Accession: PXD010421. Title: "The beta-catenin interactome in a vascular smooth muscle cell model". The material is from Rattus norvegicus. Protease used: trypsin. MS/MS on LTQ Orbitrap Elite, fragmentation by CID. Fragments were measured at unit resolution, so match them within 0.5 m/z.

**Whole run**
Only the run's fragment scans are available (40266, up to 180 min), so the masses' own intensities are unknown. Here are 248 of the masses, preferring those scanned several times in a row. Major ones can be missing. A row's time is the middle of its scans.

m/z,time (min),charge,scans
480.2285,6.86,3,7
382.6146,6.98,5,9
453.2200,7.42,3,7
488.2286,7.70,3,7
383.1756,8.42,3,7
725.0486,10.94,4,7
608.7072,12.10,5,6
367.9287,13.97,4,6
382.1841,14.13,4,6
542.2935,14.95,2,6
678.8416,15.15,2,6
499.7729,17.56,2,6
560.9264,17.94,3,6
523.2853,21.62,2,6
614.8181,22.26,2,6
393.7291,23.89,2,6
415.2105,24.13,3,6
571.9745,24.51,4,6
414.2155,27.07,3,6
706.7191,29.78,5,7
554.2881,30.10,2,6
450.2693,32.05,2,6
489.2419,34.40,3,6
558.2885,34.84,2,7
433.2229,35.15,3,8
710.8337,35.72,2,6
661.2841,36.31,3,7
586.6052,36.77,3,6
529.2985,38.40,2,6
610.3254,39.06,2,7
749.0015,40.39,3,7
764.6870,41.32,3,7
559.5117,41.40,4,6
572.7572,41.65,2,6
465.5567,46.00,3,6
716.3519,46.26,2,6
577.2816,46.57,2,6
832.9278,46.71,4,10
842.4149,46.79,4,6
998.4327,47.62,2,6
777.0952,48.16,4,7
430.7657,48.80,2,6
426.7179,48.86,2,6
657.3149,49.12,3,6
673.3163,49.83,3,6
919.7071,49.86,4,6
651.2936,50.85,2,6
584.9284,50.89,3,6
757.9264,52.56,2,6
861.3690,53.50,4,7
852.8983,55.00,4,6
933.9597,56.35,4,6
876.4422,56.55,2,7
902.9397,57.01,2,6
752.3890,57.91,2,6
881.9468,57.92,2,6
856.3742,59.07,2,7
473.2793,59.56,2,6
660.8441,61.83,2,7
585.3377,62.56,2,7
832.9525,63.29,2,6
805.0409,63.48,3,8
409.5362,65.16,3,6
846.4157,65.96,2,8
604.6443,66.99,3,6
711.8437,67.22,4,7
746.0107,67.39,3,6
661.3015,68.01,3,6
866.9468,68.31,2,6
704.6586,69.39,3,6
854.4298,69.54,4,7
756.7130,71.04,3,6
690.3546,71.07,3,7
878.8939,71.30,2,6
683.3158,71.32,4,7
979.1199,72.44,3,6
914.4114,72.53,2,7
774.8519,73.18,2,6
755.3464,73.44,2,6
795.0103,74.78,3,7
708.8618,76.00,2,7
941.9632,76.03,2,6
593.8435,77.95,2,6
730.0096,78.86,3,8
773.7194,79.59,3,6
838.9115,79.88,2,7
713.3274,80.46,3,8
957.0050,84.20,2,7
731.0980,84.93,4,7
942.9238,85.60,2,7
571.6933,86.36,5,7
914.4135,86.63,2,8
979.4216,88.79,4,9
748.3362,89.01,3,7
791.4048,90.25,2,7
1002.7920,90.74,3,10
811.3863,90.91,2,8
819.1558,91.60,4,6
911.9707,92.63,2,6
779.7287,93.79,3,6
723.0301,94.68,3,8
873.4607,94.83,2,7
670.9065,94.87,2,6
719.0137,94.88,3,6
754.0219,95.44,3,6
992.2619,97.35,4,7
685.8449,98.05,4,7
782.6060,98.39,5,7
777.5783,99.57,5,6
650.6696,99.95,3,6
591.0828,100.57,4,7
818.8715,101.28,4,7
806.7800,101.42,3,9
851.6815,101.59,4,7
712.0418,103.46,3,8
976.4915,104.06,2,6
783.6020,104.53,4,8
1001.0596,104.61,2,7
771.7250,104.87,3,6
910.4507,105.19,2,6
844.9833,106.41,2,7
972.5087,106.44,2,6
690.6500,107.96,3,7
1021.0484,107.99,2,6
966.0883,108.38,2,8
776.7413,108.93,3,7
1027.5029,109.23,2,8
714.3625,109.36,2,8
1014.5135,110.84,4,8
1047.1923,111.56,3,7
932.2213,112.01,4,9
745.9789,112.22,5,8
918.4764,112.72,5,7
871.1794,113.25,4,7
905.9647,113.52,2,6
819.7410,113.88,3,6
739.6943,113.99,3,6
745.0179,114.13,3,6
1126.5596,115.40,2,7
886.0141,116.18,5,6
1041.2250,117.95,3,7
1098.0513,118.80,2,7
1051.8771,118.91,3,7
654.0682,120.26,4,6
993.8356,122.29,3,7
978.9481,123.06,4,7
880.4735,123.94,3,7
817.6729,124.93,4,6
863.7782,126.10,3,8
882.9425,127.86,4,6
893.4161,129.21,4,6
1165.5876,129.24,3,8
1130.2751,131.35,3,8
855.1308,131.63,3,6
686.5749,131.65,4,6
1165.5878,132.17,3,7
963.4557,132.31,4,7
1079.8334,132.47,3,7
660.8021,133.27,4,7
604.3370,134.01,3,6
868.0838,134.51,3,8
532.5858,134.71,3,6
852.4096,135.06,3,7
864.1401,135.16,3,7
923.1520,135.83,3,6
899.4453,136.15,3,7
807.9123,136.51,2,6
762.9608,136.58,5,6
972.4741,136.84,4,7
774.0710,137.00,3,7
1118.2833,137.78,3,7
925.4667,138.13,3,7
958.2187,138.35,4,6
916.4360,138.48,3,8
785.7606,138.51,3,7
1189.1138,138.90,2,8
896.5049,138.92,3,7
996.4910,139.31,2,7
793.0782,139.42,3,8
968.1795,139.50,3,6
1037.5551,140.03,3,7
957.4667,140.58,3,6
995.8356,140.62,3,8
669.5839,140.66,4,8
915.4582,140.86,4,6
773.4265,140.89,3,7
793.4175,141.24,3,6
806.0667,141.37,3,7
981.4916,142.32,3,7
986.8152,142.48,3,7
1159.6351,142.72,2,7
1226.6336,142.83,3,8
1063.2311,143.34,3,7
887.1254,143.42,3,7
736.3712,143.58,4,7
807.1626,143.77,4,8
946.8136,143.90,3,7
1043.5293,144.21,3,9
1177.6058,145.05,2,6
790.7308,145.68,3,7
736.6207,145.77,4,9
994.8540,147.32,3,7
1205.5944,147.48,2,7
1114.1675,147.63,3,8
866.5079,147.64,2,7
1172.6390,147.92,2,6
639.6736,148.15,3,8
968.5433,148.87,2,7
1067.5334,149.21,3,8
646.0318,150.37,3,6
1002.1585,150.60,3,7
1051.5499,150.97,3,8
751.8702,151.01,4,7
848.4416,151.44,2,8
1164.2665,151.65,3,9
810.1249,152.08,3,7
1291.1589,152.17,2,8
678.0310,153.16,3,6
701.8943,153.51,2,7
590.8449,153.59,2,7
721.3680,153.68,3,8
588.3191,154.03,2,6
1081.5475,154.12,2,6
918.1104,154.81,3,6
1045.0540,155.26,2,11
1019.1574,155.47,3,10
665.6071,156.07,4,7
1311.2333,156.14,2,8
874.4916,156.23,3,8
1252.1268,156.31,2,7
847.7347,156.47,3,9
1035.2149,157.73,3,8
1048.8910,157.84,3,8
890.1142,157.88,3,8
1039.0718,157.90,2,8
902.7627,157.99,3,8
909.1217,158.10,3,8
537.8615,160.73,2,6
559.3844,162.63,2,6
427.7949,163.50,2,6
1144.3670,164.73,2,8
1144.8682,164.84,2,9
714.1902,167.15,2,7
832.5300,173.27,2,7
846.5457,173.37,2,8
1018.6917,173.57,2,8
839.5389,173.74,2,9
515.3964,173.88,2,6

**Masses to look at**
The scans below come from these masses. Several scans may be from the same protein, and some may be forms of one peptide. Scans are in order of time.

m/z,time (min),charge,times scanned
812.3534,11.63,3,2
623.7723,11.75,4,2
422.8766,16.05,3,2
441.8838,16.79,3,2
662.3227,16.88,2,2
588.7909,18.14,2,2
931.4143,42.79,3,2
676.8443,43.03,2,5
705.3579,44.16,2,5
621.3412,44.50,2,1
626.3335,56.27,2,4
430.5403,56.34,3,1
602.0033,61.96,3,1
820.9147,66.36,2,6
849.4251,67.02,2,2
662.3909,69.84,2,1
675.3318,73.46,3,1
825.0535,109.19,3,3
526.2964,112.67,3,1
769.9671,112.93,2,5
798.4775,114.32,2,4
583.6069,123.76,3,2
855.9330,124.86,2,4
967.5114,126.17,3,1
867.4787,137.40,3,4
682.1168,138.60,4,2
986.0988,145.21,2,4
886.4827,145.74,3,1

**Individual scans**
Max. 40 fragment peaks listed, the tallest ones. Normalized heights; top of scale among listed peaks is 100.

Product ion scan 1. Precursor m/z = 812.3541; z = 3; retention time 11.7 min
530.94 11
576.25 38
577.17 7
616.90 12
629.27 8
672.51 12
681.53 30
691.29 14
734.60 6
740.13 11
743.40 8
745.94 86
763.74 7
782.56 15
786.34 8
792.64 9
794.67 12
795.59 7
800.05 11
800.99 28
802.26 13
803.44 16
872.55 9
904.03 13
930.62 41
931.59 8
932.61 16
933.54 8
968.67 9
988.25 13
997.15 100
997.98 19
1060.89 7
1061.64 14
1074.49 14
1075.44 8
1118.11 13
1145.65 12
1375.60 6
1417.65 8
Putative IDs:
1) AENKGENESDEGDKIQDGENEK, very high, 99%
From: SWI/SNF related, matrix associated, actin dependent regulator of chromatin, subfamily c, member 1 (Predicted), isoform CRA_a (Smarcc1, A6I3D4)
Explained peaks:
mz,ion
997.15,y18^2+
745.94,y20^3+
930.62,b17^2+
576.25,y5
681.53,y12^2+
932.61,y8
782.56,y14^2+
1074.49,b10
691.29,y6
802.26,y7-NH3
904.03,y16^2+
1118.11,y20^2+
672.51,y12-H2O^2+
616.90,y11^2+
800.05,b15-H2O^2+
530.94,y9^2+
968.67,y17^2+
872.55,b8
629.27,b6
743.40,b7
933.54,y8 M+1
1075.44,b10 M+1
577.17,y5 M+1
763.74,b21^3+
1060.89,y19^2+
1375.60,b13

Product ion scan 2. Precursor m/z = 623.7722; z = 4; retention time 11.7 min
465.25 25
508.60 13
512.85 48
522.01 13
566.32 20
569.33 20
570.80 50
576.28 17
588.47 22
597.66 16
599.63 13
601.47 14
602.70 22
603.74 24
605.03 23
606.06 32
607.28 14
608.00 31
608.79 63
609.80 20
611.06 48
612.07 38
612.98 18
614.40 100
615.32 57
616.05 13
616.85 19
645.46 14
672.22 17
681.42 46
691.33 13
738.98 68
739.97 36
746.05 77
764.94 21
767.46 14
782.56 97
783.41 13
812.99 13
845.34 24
Putative IDs:
1) (cam)-AENKGENESDEGDKIQDGENEK, very low, 35%
2) AENKGE(cam)NESDEGDKIQDGENEK, very low, 10%
3) AE(cam)NKGENESDEGDKIQDGENEK, very low, 10%
4) AENKGENE(cam)SDEGDKIQDGENEK, very low, 5%
5) something else, low, 40%
From: SWI/SNF related, matrix associated, actin dependent regulator of chromatin, subfamily c, member 1 (Predicted), isoform CRA_a (Smarcc1, A6I3D4), if the peptide is right
Explained peaks (top candidate):
mz,ion
782.56,y14^2+
746.05,y20^3+
738.98,y13^2+
681.42,y12^2+
465.25,b8^2+
588.47,y10^2+
566.32,b10^2+
616.85,y11^2+
576.28,y5
691.33,y6

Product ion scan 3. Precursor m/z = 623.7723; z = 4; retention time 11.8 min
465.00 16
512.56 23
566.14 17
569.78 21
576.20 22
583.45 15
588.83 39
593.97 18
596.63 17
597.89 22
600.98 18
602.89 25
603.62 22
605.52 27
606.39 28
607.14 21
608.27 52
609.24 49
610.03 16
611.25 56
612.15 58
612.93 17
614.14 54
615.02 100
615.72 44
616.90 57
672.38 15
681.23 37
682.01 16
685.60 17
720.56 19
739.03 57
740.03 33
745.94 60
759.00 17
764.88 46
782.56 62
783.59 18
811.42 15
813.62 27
Putative IDs: no confident match

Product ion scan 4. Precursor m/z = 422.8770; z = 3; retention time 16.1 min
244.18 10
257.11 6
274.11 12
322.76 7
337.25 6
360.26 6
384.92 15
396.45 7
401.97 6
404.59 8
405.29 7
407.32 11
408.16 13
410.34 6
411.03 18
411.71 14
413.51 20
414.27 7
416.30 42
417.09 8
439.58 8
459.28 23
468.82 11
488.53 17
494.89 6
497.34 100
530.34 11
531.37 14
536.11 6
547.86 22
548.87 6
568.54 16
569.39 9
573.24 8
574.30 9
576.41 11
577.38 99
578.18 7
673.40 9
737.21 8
Putative IDs:
1) IC(cam)DFSNASKPK, very high, 99%
From: Peroxisomal multifunctional enzyme type 2 (Hsd17b4, P97852)
Explained peaks:
mz,ion
497.34,y9^2+
577.38,y10^2+
459.28,y4
274.11,b2
530.34,y5
244.18,y2
737.21,b6
322.76,y6^2+
536.11,b4
360.26,b6-H2O^2+

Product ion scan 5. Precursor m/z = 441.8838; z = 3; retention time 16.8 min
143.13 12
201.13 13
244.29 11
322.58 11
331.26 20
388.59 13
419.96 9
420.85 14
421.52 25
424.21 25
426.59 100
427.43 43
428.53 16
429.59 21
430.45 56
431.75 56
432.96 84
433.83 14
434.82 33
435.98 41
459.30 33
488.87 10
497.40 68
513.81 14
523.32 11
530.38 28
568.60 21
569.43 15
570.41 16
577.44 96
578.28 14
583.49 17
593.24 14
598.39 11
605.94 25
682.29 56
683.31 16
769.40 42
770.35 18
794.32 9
Compared with scan 4, the neutral mass is about 57.02 Da heavier. Shared peaks include that scan's y2, y4, y5, y6^2+, y9^2+ and y10^2+. Moved by the same mass: scan 4's b2 to 331.26, b4 to 593.24, b6 to 794.32.
Putative IDs:
1) (cam)-IC(cam)DFSNASKPK, high, 85%
2) something else, very low, 15%
From: Peroxisomal multifunctional enzyme type 2 (Hsd17b4, P97852)
Explained peaks:
mz,ion
577.44,y10^2+
497.40,y9^2+
435.98,prec-H2O^3+
459.30,y4
530.38,y5
424.21,b7-H2O^2+
331.26,b2
593.24,b4
143.13,a1
244.29,y2
322.58,y6^2+
794.32,b6

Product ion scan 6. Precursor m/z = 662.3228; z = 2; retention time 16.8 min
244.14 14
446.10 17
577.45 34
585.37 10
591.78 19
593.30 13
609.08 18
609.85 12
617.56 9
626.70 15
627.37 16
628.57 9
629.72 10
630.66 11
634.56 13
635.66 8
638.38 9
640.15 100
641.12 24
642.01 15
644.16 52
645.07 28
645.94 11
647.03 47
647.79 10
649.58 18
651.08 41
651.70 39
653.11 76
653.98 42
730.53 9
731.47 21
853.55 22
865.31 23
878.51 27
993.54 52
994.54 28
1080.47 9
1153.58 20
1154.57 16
The same neutral mass as scan 5, at another charge and at about the same time. Recurring here: that scan's b4, y2 and y10^2+.
Putative IDs:
1) (cam)-IC(cam)DFSNASKPK, high, 85%
2) something else, very low, 15%
From: Peroxisomal multifunctional enzyme type 2 (Hsd17b4, P97852)
Explained peaks:
mz,ion
653.11,prec-H2O^2+
993.54,y9
577.45,y10^2+
994.54,y9 M+1
878.51,y8
865.31,b7
731.47,y7
1153.58,y10
446.10,b3
627.37,y6-NH3
1154.57,y10 M+1
244.14,y2
593.30,b4
1080.47,b9

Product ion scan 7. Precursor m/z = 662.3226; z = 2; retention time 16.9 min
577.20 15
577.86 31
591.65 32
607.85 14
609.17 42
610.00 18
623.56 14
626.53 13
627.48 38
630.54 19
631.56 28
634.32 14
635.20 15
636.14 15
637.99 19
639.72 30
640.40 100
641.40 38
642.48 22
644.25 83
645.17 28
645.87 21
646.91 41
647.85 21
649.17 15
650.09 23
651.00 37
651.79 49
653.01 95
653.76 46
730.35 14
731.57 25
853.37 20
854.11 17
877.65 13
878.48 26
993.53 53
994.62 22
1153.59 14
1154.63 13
The same precursor as scan 6 and at about the same time. The peaks in common include scan 6's y7, y8, y9, y10 and y10^2+.
Putative IDs:
1) (cam)-IC(cam)DFSNASKPK, moderate, 75%
2) something else, very low, 25%
From: Peroxisomal multifunctional enzyme type 2 (Hsd17b4, P97852), if the peptide is right
Explained peaks:
mz,ion
653.01,prec-H2O^2+
644.25,y6
993.53,y9
645.17,y6 M+1
878.48,y8
731.57,y7
994.62,y9 M+1
577.20,y10^2+
1153.59,y10
1154.63,y10 M+1

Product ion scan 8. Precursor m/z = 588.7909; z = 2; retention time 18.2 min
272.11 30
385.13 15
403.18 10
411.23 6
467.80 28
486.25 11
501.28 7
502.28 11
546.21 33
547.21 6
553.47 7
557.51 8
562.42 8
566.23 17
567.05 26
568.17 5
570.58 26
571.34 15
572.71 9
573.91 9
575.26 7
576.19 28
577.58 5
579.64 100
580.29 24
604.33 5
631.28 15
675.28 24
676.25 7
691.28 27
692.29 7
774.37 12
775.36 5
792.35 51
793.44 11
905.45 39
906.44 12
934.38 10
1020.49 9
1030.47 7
Putative IDs:
1) (cam)-VDLTSEQAEK, high, 85%
2) something else, very low, 15%
From: Family with sequence similarity 98, member B (Fam98b, D4AE02)
Explained peaks:
mz,ion
579.64,prec-H2O^2+
792.35,y7
905.45,y8
272.11,b2
691.28,y6
385.13,b3
774.37,y7-H2O
906.44,y8 M+1
486.25,b4
793.44,y7 M+1
1020.49,y9
692.29,y6 M+1
1030.47,b9
604.33,y5

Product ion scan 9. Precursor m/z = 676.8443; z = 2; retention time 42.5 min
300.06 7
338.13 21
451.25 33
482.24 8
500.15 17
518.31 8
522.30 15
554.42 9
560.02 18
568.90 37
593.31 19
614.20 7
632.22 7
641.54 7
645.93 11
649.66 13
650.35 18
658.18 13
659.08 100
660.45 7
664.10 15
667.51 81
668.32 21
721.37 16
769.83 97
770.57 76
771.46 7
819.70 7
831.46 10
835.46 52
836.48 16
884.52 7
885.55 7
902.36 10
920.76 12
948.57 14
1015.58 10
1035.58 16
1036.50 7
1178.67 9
Putative IDs:
1) DTTSLNQAALYR, very high, 99%
From: Peroxisomal multifunctional enzyme type 2 (Hsd17b4, P97852)
Explained peaks:
mz,ion
667.51,prec-H2O^2+
835.46,y7
568.90,y10^2+
451.25,y3
338.13,y2
593.31,y5
560.02,y10-H2O^2+
500.15,b5-H2O
1035.58,y9
836.48,y7 M+1
721.37,y6
522.30,y4
948.57,y8
1015.58,b10
902.36,b9
831.46,b8
1178.67,b11
884.52,b9-H2O
1036.50,y9 M+1
300.06,b3-H2O
632.22,b6
614.20,b6-H2O

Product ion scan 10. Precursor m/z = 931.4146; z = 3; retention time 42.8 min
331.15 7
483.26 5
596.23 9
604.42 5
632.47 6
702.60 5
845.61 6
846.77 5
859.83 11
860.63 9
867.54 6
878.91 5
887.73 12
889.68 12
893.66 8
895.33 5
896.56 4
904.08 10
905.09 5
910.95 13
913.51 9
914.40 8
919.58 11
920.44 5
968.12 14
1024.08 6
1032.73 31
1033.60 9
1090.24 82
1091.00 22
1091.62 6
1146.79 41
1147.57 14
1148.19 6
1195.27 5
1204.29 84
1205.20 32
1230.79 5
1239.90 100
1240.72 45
Putative IDs:
1) GGTVADLDEQDEEAVTTGGKEDEDPSK, high, 90%
From: SWI/SNF related, matrix associated, actin dependent regulator of chromatin, subfamily c, member 1 (Predicted), isoform CRA_a (Smarcc1, A6I3D4)
Explained peaks:
mz,ion
1239.90,y23^2+
1204.29,y22^2+
1090.24,y20^2+
1146.79,y21^2+
1032.73,y19^2+
968.12,y18^2+
887.73,y25-H2O^3+ or y25-NH3^3+
859.83,y24^3+
904.08,y17^2+
596.23,b7-H2O
893.66,y25^3+
331.15,y3
632.47,y12^2+
483.26,b6-H2O

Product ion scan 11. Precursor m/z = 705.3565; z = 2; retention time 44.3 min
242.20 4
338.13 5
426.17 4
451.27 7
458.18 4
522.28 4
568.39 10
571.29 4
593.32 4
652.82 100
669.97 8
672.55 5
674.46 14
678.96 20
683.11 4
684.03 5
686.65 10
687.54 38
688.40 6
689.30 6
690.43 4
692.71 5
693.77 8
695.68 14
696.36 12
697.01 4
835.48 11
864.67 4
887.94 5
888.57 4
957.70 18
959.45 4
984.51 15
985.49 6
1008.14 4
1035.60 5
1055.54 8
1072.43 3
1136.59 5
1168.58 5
Compared with scan 9, the neutral mass is about 57.02 Da heavier. The peaks in common include that scan's y2, y3, y4, y5, y7 and y9. Moved by the same mass: scan 9's b6 to 689.30, b9 to 959.45, b10 to 1072.43.
Putative IDs:
1) (cam)-DTTSLNQAALYR, moderate, 65%
2) D(cam)TTSLNQAALYR, very low, 10%
3) something else, very low, 25%
From: Peroxisomal multifunctional enzyme type 2 (Hsd17b4, P97852), if the peptide is right
Explained peaks (top candidate):
mz,ion
696.36,prec-H2O^2+
835.48,y7
1055.54,b10-NH3
451.27,y3
689.30,b6
1035.60,y9
338.13,y2
1136.59,y10
959.45,b9
593.32,y5
522.28,y4
1072.43,b10

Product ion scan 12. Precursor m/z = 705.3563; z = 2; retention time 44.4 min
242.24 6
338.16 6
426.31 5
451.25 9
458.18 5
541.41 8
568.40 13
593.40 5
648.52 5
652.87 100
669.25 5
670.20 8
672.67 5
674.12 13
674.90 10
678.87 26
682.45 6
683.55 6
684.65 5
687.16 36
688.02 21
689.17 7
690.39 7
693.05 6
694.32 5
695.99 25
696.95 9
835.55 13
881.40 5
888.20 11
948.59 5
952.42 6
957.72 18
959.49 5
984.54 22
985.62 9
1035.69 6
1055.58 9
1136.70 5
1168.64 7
Compared with scan 9, the neutral mass is about 57.02 Da heavier. Shared peaks include that scan's y2, y3, y5, y7, y8 and y9. Moved by the same mass: scan 9's b8 to 888.20, b9 to 959.49.
Putative IDs:
1) (cam)-DTTSLNQAALYR, low, 60%
2) D(cam)TTSLNQAALYR, very low, 10%
3) something else, very low, 30%
From: Peroxisomal multifunctional enzyme type 2 (Hsd17b4, P97852), if the peptide is right
Explained peaks (top candidate):
mz,ion
835.55,y7
888.20,b8
1055.58,b10-NH3
451.25,y3
1035.69,y9
338.16,y2
1136.70,y10
593.40,y5
959.49,b9
948.59,y8

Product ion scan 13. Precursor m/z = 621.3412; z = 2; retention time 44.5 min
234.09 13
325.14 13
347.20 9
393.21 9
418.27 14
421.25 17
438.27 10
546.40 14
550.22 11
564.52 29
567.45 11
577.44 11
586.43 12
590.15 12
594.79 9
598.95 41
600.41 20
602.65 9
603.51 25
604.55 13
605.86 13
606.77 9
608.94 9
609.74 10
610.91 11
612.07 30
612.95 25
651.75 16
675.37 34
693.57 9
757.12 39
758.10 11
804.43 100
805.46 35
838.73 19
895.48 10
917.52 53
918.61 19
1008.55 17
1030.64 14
Putative IDs:
1) (cam)-GPLLEEQALSK, moderate, 70%
2) something else, very low, 30%
From: Family with sequence similarity 98, member B (Fam98b, D4AE02), if the peptide is right
Explained peaks:
mz,ion
804.43,y7
917.52,y8
805.46,y7 M+1
675.37,y6
612.07,prec-H2O^2+
564.52,y10^2+
918.61,y8 M+1
1008.55,b9
418.27,y4
1030.64,y9
546.40,y5
325.14,b3
234.09,y2
567.45,b5
438.27,b4
895.48,b8
347.20,y3

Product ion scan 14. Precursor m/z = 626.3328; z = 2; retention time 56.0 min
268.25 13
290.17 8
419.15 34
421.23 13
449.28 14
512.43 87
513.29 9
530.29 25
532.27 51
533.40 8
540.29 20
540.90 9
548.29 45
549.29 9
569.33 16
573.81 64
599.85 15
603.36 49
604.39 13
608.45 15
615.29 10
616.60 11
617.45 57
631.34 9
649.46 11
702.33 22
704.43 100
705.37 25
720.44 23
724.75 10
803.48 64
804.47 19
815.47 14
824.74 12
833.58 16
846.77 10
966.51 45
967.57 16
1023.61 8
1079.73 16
Putative IDs:
1) ATLYVTAIEDR, very high, 99%
From: Protein arginine N-methyltransferase 1 (Prmt1, Q63009)
Explained peaks:
mz,ion
704.43,y6
803.48,y7
617.45,prec-H2O^2+
532.27,y4
603.36,y5
548.29,b5
966.51,y8
419.15,y3
530.29,b5-H2O
705.37,y6 M+1
720.44,b7
540.29,y9^2+
804.47,y7 M+1
967.57,y8 M+1
1079.73,y9
833.58,b8
449.28,b4
815.47,b8-H2O
268.25,b3-H2O
421.23,a4
604.39,y5 M+1
649.46,b6
549.29,b5 M+1
631.34,b6-H2O
290.17,y2
533.40,y4 M+1

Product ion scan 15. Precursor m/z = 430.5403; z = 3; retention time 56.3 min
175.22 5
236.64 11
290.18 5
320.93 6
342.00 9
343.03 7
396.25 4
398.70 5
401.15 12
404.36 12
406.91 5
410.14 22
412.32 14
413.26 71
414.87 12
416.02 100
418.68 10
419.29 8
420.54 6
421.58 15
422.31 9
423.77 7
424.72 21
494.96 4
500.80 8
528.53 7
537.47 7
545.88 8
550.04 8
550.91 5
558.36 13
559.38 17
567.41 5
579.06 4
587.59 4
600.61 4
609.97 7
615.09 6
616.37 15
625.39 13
Putative IDs:
1) ATLYVTAIEDR + a calcium ion in place of two protons (+37.947 Da) (site open), high, 90%
From: Protein arginine N-methyltransferase 1 (Prmt1, Q63009)
Explained peaks:
mz,ion
424.72,prec-H2O^3+
559.38,y9^2+
421.58,y7^2+
412.32,y7-H2O^2+
558.36,b10^2+
500.80,b9^2+
609.97,y10^2+
175.22,y1
290.18,y2

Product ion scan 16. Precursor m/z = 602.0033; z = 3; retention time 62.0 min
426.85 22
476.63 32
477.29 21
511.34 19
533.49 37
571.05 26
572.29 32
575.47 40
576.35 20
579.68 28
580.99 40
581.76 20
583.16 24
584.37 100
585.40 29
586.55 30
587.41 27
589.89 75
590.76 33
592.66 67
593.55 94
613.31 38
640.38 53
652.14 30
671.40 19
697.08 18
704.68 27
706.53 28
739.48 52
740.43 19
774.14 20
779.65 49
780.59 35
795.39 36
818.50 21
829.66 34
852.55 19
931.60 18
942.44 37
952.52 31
Putative IDs:
1) VREEVPLELVEAH(cam)VK, low, 40%
2) something else, low, 60%
From: SWI/SNF related, matrix associated, actin dependent regulator of chromatin, subfamily c, member 1 (Predicted), isoform CRA_a (Smarcc1, A6I3D4), if the peptide is right
Explained peaks:
mz,ion
640.38,y5
739.48,y6
613.31,b5
533.49,b9^2+
829.66,b14^2+
476.63,b8^2+
952.52,b8
583.16,b10^2+
426.85,y7^2+
740.43,y6 M+1
511.34,y4
852.55,y7

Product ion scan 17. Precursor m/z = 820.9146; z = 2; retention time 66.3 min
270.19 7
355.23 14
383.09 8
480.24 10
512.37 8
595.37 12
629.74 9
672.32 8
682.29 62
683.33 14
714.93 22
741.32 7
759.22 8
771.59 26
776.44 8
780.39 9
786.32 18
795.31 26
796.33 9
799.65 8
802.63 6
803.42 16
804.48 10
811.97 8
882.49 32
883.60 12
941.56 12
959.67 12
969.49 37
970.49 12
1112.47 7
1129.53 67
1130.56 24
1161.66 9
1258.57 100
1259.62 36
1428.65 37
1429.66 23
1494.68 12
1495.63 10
Putative IDs:
1) VIGIEC(cam)SSISDYAVK, very high, 99%
From: Protein arginine N-methyltransferase 1 (Prmt1, Q63009)
Explained peaks:
mz,ion
1258.57,y11
1129.53,y10
682.29,y6
969.49,y9
1428.65,y13
1259.62,y11 M+1
882.49,y8
795.31,y7
771.59,y14^2+
1130.56,y10 M+1
1429.66,y13 M+1
714.93,y13^2+
355.23,a4
683.33,y6 M+1
595.37,y5
941.56,b9-H2O
970.49,y9 M+1
1494.68,b14
883.60,y8 M+1
480.24,y4
1495.63,b14 M+1
629.74,y11^2+
796.33,y7 M+1
1161.66,b11
512.37,b5
811.97,prec-H2O^2+
672.32,b6
383.09,b4
270.19,b3
741.32,b7-H2O
1112.47,y10-NH3

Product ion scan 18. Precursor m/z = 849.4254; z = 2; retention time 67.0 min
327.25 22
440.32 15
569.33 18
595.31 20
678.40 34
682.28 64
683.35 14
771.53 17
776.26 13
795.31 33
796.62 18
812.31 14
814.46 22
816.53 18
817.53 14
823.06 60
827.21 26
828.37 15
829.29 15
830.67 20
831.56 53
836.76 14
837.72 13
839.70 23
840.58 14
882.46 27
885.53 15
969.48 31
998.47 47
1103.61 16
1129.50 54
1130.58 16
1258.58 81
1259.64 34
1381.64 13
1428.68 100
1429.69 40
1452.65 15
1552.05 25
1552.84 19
Against scan 17, the neutral mass is about 57.02 Da heavier. Shared peaks include scan 17's y6, y7, y8, y9, y10, y11, y13 and y14^2+. Shifted by that mass: scan 17's b3 to 327.25, b4 to 440.32, b5 to 569.33.
Putative IDs:
1) (cam)-VIGIEC(cam)SSISDYAVK, high, 90%
From: Protein arginine N-methyltransferase 1 (Prmt1, Q63009)
Explained peaks:
mz,ion
1428.68,y13
1258.58,y11
682.28,y6
1129.50,y10
998.47,b9-H2O
1429.69,y13 M+1
1259.64,y11 M+1
795.31,y7
969.48,y9
882.46,y8
327.25,b3
595.31,y5
816.53,b7
569.33,b5
771.53,y14^2+
1130.58,y10 M+1
1103.61,b10
1452.65,b13
440.32,b4
683.35,y6 M+1
1381.64,b12

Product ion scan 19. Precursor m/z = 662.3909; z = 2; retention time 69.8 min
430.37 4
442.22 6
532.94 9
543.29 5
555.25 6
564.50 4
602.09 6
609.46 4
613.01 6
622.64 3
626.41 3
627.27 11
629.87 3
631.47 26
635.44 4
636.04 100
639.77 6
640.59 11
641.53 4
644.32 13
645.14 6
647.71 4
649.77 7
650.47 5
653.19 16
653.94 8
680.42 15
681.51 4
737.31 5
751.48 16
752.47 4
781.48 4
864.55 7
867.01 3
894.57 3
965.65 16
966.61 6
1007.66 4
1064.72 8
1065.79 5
Putative IDs:
1) (cam)-TTVTLAHLLAAR, moderate, 65%
2) something else, very low, 35%
From: Family with sequence similarity 98, member B (Fam98b, D4AE02), if the peptide is right
Explained peaks:
mz,ion
751.48,y7
965.65,y9
653.19,prec-H2O^2+
680.42,y6
644.32,b6
532.94,y10^2+
1064.72,y10
864.55,y8
555.25,b5-H2O
645.14,b6 M+1
966.61,y9 M+1
442.22,b4-H2O
543.29,y5
1065.79,y10 M+1
681.51,y6 M+1
781.48,b7
752.47,y7 M+1
430.37,y4
1007.66,b9
894.57,b8
626.41,b6-H2O

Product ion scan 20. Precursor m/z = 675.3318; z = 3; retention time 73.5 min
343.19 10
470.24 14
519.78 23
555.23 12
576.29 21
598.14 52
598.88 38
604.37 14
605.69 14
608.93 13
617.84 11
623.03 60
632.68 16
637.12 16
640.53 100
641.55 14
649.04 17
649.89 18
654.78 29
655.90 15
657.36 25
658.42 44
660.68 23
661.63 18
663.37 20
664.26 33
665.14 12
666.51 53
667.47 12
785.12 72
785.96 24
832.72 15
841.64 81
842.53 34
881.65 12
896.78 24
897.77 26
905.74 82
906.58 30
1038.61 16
Putative IDs: unidentified

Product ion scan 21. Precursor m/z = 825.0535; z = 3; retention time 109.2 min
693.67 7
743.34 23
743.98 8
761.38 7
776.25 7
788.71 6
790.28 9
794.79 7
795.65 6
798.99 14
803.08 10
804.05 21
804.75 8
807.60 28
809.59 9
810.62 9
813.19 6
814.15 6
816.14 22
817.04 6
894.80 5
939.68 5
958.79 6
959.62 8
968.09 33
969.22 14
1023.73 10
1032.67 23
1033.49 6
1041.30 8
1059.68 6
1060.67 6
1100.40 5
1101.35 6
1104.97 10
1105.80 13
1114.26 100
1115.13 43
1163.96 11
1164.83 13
Putative IDs:
1) FVYEGSADFSC(cam)LPTFGVIVAQK with a calcium ion in place of two protons (+37.947 Da); the site is not settled, very low, 35%
2) something else, moderate, 65%
From: Peroxisomal multifunctional enzyme type 2 (Hsd17b4, P97852), if the peptide is right
Explained peaks:
mz,ion
1114.26,y20^2+
968.09,y18^2+
1032.67,y19^2+
1163.96,b21^2+ or y21^2+
1059.68,y10
939.68,y17^2+

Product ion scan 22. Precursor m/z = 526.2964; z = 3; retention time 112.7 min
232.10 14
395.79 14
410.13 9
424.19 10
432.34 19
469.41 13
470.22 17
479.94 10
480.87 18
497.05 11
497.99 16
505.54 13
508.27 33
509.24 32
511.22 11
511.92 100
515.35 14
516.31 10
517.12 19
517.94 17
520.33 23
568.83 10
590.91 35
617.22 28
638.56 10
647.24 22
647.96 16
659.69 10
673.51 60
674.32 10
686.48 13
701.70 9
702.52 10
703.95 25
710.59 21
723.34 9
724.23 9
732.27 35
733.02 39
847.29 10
Putative IDs:
1) LGLLGLANTLVIEGR and a calcium ion in place of two protons (+37.947 Da), position not fixed by the fragments, high, 90%
From: Peroxisomal multifunctional enzyme type 2 (Hsd17b4, P97852)
Explained peaks:
mz,ion
511.92,y4
673.51,b13^2+
732.27,y14^2+
590.91,y11^2+
703.95,y13^2+
520.33,prec-H2O^3+
647.24,y12^2+
470.22,y8^2+
232.10,y2
638.56,b7 or y12-H2O^2+

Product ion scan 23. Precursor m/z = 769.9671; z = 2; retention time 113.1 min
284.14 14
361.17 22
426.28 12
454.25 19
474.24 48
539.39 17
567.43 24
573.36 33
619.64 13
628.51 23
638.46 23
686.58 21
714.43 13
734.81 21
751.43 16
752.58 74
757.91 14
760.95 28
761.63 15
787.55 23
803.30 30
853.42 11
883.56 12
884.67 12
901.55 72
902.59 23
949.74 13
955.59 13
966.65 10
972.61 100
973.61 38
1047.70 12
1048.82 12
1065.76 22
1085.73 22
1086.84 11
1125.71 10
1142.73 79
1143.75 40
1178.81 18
Putative IDs:
1) LGLLGLANTLVIEGR, very high, 99%
From: Peroxisomal multifunctional enzyme type 2 (Hsd17b4, P97852)
Explained peaks:
mz,ion
972.61,y9
1142.73,y11
752.58,b8
901.55,y8
474.24,y4
1143.75,y11 M+1
973.61,y9 M+1
573.36,y5
760.95,prec-H2O^2+
567.43,b6
628.51,y12^2+
902.59,y8 M+1
638.46,b7
787.55,y7
1065.76,b11
361.17,y3
1085.73,y10
686.58,y6
454.25,b5
1178.81,b12
539.39,a6
284.14,b3
955.59,y9-NH3
883.56,y8-H2O
426.28,a5
1047.70,b11-H2O
1086.84,y10 M+1
853.42,b9
966.65,b10
1125.71,y11-NH3

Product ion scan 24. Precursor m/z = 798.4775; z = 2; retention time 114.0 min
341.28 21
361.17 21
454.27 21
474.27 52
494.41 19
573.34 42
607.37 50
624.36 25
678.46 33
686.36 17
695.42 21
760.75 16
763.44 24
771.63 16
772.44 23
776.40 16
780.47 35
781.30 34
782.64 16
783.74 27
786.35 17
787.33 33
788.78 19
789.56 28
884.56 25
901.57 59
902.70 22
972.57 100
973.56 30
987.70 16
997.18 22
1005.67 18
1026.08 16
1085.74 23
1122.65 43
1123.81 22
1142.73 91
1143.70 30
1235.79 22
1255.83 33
Against scan 23, this peptide measures about 57.02 Da heavier. The peaks in common include that scan's y4, y5, y6, y7, y8, y9, y10 and y11. Moved by the same mass: that scan's b3 to 341.28, b6 to 624.36, b7 to 695.42, b11 to 1122.65, b12 to 1235.79.
Putative IDs:
1) (cam)-LGLLGLANTLVIEGR, low, 60%
2) something else, low, 40%
From: Peroxisomal multifunctional enzyme type 2 (Hsd17b4, P97852), if the peptide is right
Explained peaks:
mz,ion
972.57,y9
1142.73,y11
901.57,y8
474.27,y4
1122.65,b11
573.34,y5
1255.83,y12
787.33,y7
973.56,y9 M+1
1143.70,y11 M+1
789.56,prec-H2O^2+
884.56,y8-NH3
624.36,b6
1085.74,y10
902.70,y8 M+1
1235.79,b12
1123.81,b11 M+1
361.17,y3
454.27,b4
695.42,b7
341.28,b3
1005.67,b10-H2O
686.36,y6

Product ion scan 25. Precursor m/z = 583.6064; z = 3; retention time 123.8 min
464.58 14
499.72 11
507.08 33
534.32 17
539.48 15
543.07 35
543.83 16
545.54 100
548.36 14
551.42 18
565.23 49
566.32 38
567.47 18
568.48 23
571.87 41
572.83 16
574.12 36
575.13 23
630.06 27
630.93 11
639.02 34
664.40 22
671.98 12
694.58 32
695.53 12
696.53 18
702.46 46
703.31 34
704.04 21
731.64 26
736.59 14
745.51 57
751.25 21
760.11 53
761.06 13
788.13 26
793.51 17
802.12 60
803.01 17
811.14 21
Putative IDs:
1) DDLEGFQLEISGFLK with a calcium ion in place of two protons (+37.947 Da) (unlocalised), high, 90%
From: Family with sequence similarity 98, member B (Fam98b, D4AE02)
Explained peaks:
mz,ion
802.12,b14^2+
745.51,b13^2+
760.11,y13^2+
664.40,y6
551.42,y5
534.32,y5-NH3 or b9-H2O^2+
793.51,y7
671.98,b12^2+

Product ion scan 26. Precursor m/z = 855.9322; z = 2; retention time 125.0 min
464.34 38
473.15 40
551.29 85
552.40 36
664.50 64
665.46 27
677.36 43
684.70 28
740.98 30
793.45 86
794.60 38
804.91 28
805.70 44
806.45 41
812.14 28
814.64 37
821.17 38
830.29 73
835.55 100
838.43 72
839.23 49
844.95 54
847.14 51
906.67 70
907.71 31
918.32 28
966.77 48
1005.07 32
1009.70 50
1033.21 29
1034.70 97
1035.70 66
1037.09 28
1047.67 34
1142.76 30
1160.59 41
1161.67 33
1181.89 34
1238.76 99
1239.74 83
Against scan 25, the neutral mass is about 37.95 Da lighter. Shared peaks include that scan's y5, y6 and y7. Moved by the same mass, divided by the ion's charge: that scan's y13^2+ to 740.98.
Putative IDs:
1) DDLEGFQLEISGFLK, very high, 99%
From: Family with sequence similarity 98, member B (Fam98b, D4AE02)
Explained peaks:
mz,ion
1238.76,y11
1034.70,y9
793.45,y7
551.29,y5
1239.74,y11 M+1
906.67,y8
1035.70,y9 M+1
664.50,y6
847.14,prec-H2O^2+
677.36,b6
1160.59,b10
473.15,b4
464.34,y4
794.60,y7 M+1
552.40,y5 M+1
1047.67,b9
1181.89,y10
1161.67,b10 M+1
907.71,y8 M+1
740.98,y13^2+
684.70,y12^2+
918.32,b8
665.46,y6 M+1

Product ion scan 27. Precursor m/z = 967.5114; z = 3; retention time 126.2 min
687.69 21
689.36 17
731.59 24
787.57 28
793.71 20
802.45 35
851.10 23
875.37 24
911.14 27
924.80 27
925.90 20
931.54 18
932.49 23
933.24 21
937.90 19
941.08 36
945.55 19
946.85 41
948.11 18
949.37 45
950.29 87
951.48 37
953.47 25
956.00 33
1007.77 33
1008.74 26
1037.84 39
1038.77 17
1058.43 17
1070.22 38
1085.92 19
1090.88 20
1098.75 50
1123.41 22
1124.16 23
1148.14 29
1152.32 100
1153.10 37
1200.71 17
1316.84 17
Putative IDs:
1) QGQPIYNISSLLRGC(cam)C(cam)TVALHSIRR isolated at M+1, very low, 10%
2) LLGFGSALLDNVDPNPEN(deam)FVGAGIIQTK, very low, 5%
3) LLGFGSALLDNVDPNPENFVGAGIIQTK isolated at M+1, very low, 5%
4) something else, moderate, 80%
Explained peaks (top candidate):
mz,ion
950.29,y16^2+
924.80,b16^2+ or y24^3+
793.71,y13^2+

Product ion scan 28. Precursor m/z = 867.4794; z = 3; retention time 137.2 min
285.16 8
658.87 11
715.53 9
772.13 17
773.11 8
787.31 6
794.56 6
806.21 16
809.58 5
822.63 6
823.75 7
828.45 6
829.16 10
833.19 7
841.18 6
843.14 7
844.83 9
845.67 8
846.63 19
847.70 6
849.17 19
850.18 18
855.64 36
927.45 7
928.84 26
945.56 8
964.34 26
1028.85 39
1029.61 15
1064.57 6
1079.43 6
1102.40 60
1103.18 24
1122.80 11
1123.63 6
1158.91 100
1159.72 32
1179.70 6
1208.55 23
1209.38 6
Putative IDs:
1) NAVLFEAISLIIHHDSEPNLLVR, very high, 99%
From: AP-2 complex subunit alpha-2 (Ap2a2, P18484)
Explained peaks:
mz,ion
1158.91,y20^2+
1102.40,y19^2+
1028.85,y18^2+
928.84,y16^2+
964.34,y17^2+
1208.55,y21^2+
772.13,y13^2+
806.21,y21^3+
658.87,y11^2+
715.53,y12^2+
285.16,b3
1179.70,y10
822.63,y7-H2O
809.58,b22^3+

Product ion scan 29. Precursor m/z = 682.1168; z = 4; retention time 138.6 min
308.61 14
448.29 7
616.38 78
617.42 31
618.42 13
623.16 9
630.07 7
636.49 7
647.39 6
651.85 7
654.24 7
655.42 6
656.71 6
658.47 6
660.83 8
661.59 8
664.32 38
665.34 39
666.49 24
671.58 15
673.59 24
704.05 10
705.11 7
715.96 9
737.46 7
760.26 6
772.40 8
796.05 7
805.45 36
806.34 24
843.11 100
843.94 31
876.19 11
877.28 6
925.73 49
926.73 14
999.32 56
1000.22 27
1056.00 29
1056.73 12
Putative IDs: none found

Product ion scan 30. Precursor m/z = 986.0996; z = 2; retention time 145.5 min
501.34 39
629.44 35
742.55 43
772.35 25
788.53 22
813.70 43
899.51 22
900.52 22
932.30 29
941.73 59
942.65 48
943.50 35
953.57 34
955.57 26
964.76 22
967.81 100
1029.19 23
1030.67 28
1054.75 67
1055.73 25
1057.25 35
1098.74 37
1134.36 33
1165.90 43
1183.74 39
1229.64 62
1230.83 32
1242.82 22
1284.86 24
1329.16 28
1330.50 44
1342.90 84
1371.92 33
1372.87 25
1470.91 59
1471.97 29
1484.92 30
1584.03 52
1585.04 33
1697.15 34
Putative IDs:
1) LLLFLSTELQALQILQK, very high, 99%
From: Family with sequence similarity 98, member B (Fam98b, D4AE02)
Explained peaks:
mz,ion
1342.90,b12
1054.75,y9
1229.64,b11
1470.91,b13
941.73,y8
1584.03,b14
813.70,y7
742.55,y6
501.34,y4
1183.74,y10
629.44,y5
1697.15,b15
1585.04,b14 M+1
1371.92,y12
1230.83,b11 M+1
1484.92,y13
1471.97,b13 M+1
1030.67,b9
1055.73,y9 M+1
1372.87,y12 M+1
1284.86,y11
788.53,b7
899.51,b8-H2O

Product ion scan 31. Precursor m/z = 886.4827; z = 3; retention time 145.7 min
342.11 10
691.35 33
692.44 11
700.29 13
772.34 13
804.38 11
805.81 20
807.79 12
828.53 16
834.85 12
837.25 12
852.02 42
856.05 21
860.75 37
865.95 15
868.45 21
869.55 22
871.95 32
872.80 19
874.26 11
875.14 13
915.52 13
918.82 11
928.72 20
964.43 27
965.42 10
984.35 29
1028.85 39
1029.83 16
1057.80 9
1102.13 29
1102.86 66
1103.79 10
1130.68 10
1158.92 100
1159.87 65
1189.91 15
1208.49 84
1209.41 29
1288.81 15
Putative IDs:
1) (cam)-NAVLFEAISLIIHHDSEPNLLVR, very low, 30%
2) something else, moderate, 70%
From: AP-2 complex subunit alpha-2 (Ap2a2, P18484), if the peptide is right
Explained peaks:
mz,ion
1158.92,y20^2+
1208.49,y21^2+
1028.85,y18^2+
871.95,y15^2+
1102.13,y19^2+
964.43,y17^2+
928.72,y16^2+
805.81,y21^3+
828.53,y14^2+ or b22^3+
865.95,b15^2+
915.52,b8
772.34,y13^2+
342.11,b3

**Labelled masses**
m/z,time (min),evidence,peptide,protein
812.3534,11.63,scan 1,AENKGENESDEGDKIQDGENEK,Smarcc1
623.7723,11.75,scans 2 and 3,(cam)-AENKGENESDEGDKIQDGENEK (only a guess),"Smarcc1, if the peptide is right"
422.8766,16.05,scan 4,IC(cam)DFSNASKPK,Hsd17b4
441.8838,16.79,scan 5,(cam)-IC(cam)DFSNASKPK,Hsd17b4
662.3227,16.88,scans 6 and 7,(cam)-IC(cam)DFSNASKPK,Hsd17b4
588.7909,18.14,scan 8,(cam)-VDLTSEQAEK,Fam98b
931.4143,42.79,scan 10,GGTVADLDEQDEEAVTTGGKEDEDPSK,Smarcc1
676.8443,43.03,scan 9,DTTSLNQAALYR,Hsd17b4
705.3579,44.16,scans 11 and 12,(cam)-DTTSLNQAALYR (uncertain),"Hsd17b4, if the peptide is right"
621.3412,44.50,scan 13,(cam)-GPLLEEQALSK (uncertain),"Fam98b, if the peptide is right"
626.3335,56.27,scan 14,ATLYVTAIEDR,Prmt1
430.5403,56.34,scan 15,ATLYVTAIEDR + a calcium ion in place of two protons (+37.947 Da) (site open),Prmt1
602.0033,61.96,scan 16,VREEVPLELVEAH(cam)VK (only a guess),"Smarcc1, if the peptide is right"
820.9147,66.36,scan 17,VIGIEC(cam)SSISDYAVK,Prmt1
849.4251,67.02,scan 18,(cam)-VIGIEC(cam)SSISDYAVK,Prmt1
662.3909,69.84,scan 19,(cam)-TTVTLAHLLAAR (uncertain),"Fam98b, if the peptide is right"
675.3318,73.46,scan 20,unknown,-
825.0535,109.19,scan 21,FVYEGSADFSC(cam)LPTFGVIVAQK with a calcium ion in place of two protons (+37.947 Da) (unlocalised) (only a guess),"Hsd17b4, if the peptide is right"
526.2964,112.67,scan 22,LGLLGLANTLVIEGR + a calcium ion in place of two protons (+37.947 Da) (site open),Hsd17b4
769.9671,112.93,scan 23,LGLLGLANTLVIEGR,Hsd17b4
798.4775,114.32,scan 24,(cam)-LGLLGLANTLVIEGR (uncertain),"Hsd17b4, if the peptide is right"
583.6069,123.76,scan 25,DDLEGFQLEISGFLK with a calcium ion in place of two protons (+37.947 Da); the site is not settled,Fam98b
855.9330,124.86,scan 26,DDLEGFQLEISGFLK,Fam98b
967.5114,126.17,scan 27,QGQPIYNISSLLRGC(cam)C(cam)TVALHSIRR isolated at M+1 (only a guess),-
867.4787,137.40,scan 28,NAVLFEAISLIIHHDSEPNLLVR,Ap2a2
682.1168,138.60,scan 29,unknown,-
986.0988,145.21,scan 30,LLLFLSTELQALQILQK,Fam98b
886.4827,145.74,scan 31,(cam)-NAVLFEAISLIIHHDSEPNLLVR (only a guess),"Ap2a2, if the peptide is right"

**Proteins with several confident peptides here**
- Scans 1 and 10: 2 peptides of SWI/SNF related, matrix associated, actin dependent regulator of chromatin, subfamily c, member 1 (Predicted), isoform CRA_a (Smarcc1, A6I3D4). These scans cover residues 401-427 and 792-813 of its 1102 residues. Scans 2 and 16 may belong here too.
- Scans 4, 5, 6, 9, 22 and 23: 3 peptides of Peroxisomal multifunctional enzyme type 2 (Hsd17b4, P97852). These scans cover residues 169-183, 276-286 and 494-505 of its 735 residues. Scans 7, 11, 12, 21 and 24 may belong here too.
- Scans 8, 25, 26 and 30: 3 peptides of Family with sequence similarity 98, member B (Fam98b, D4AE02). These scans cover residues 75-89, 116-132 and 197-206 of its 434 residues. Scans 13 and 19 may belong here too.
- Scans 14, 15, 17 and 18: 2 peptides of Protein arginine N-methyltransferase 1 (Prmt1, Q63009). These scans cover residues 96-110 and 178-188 of its 353 residues.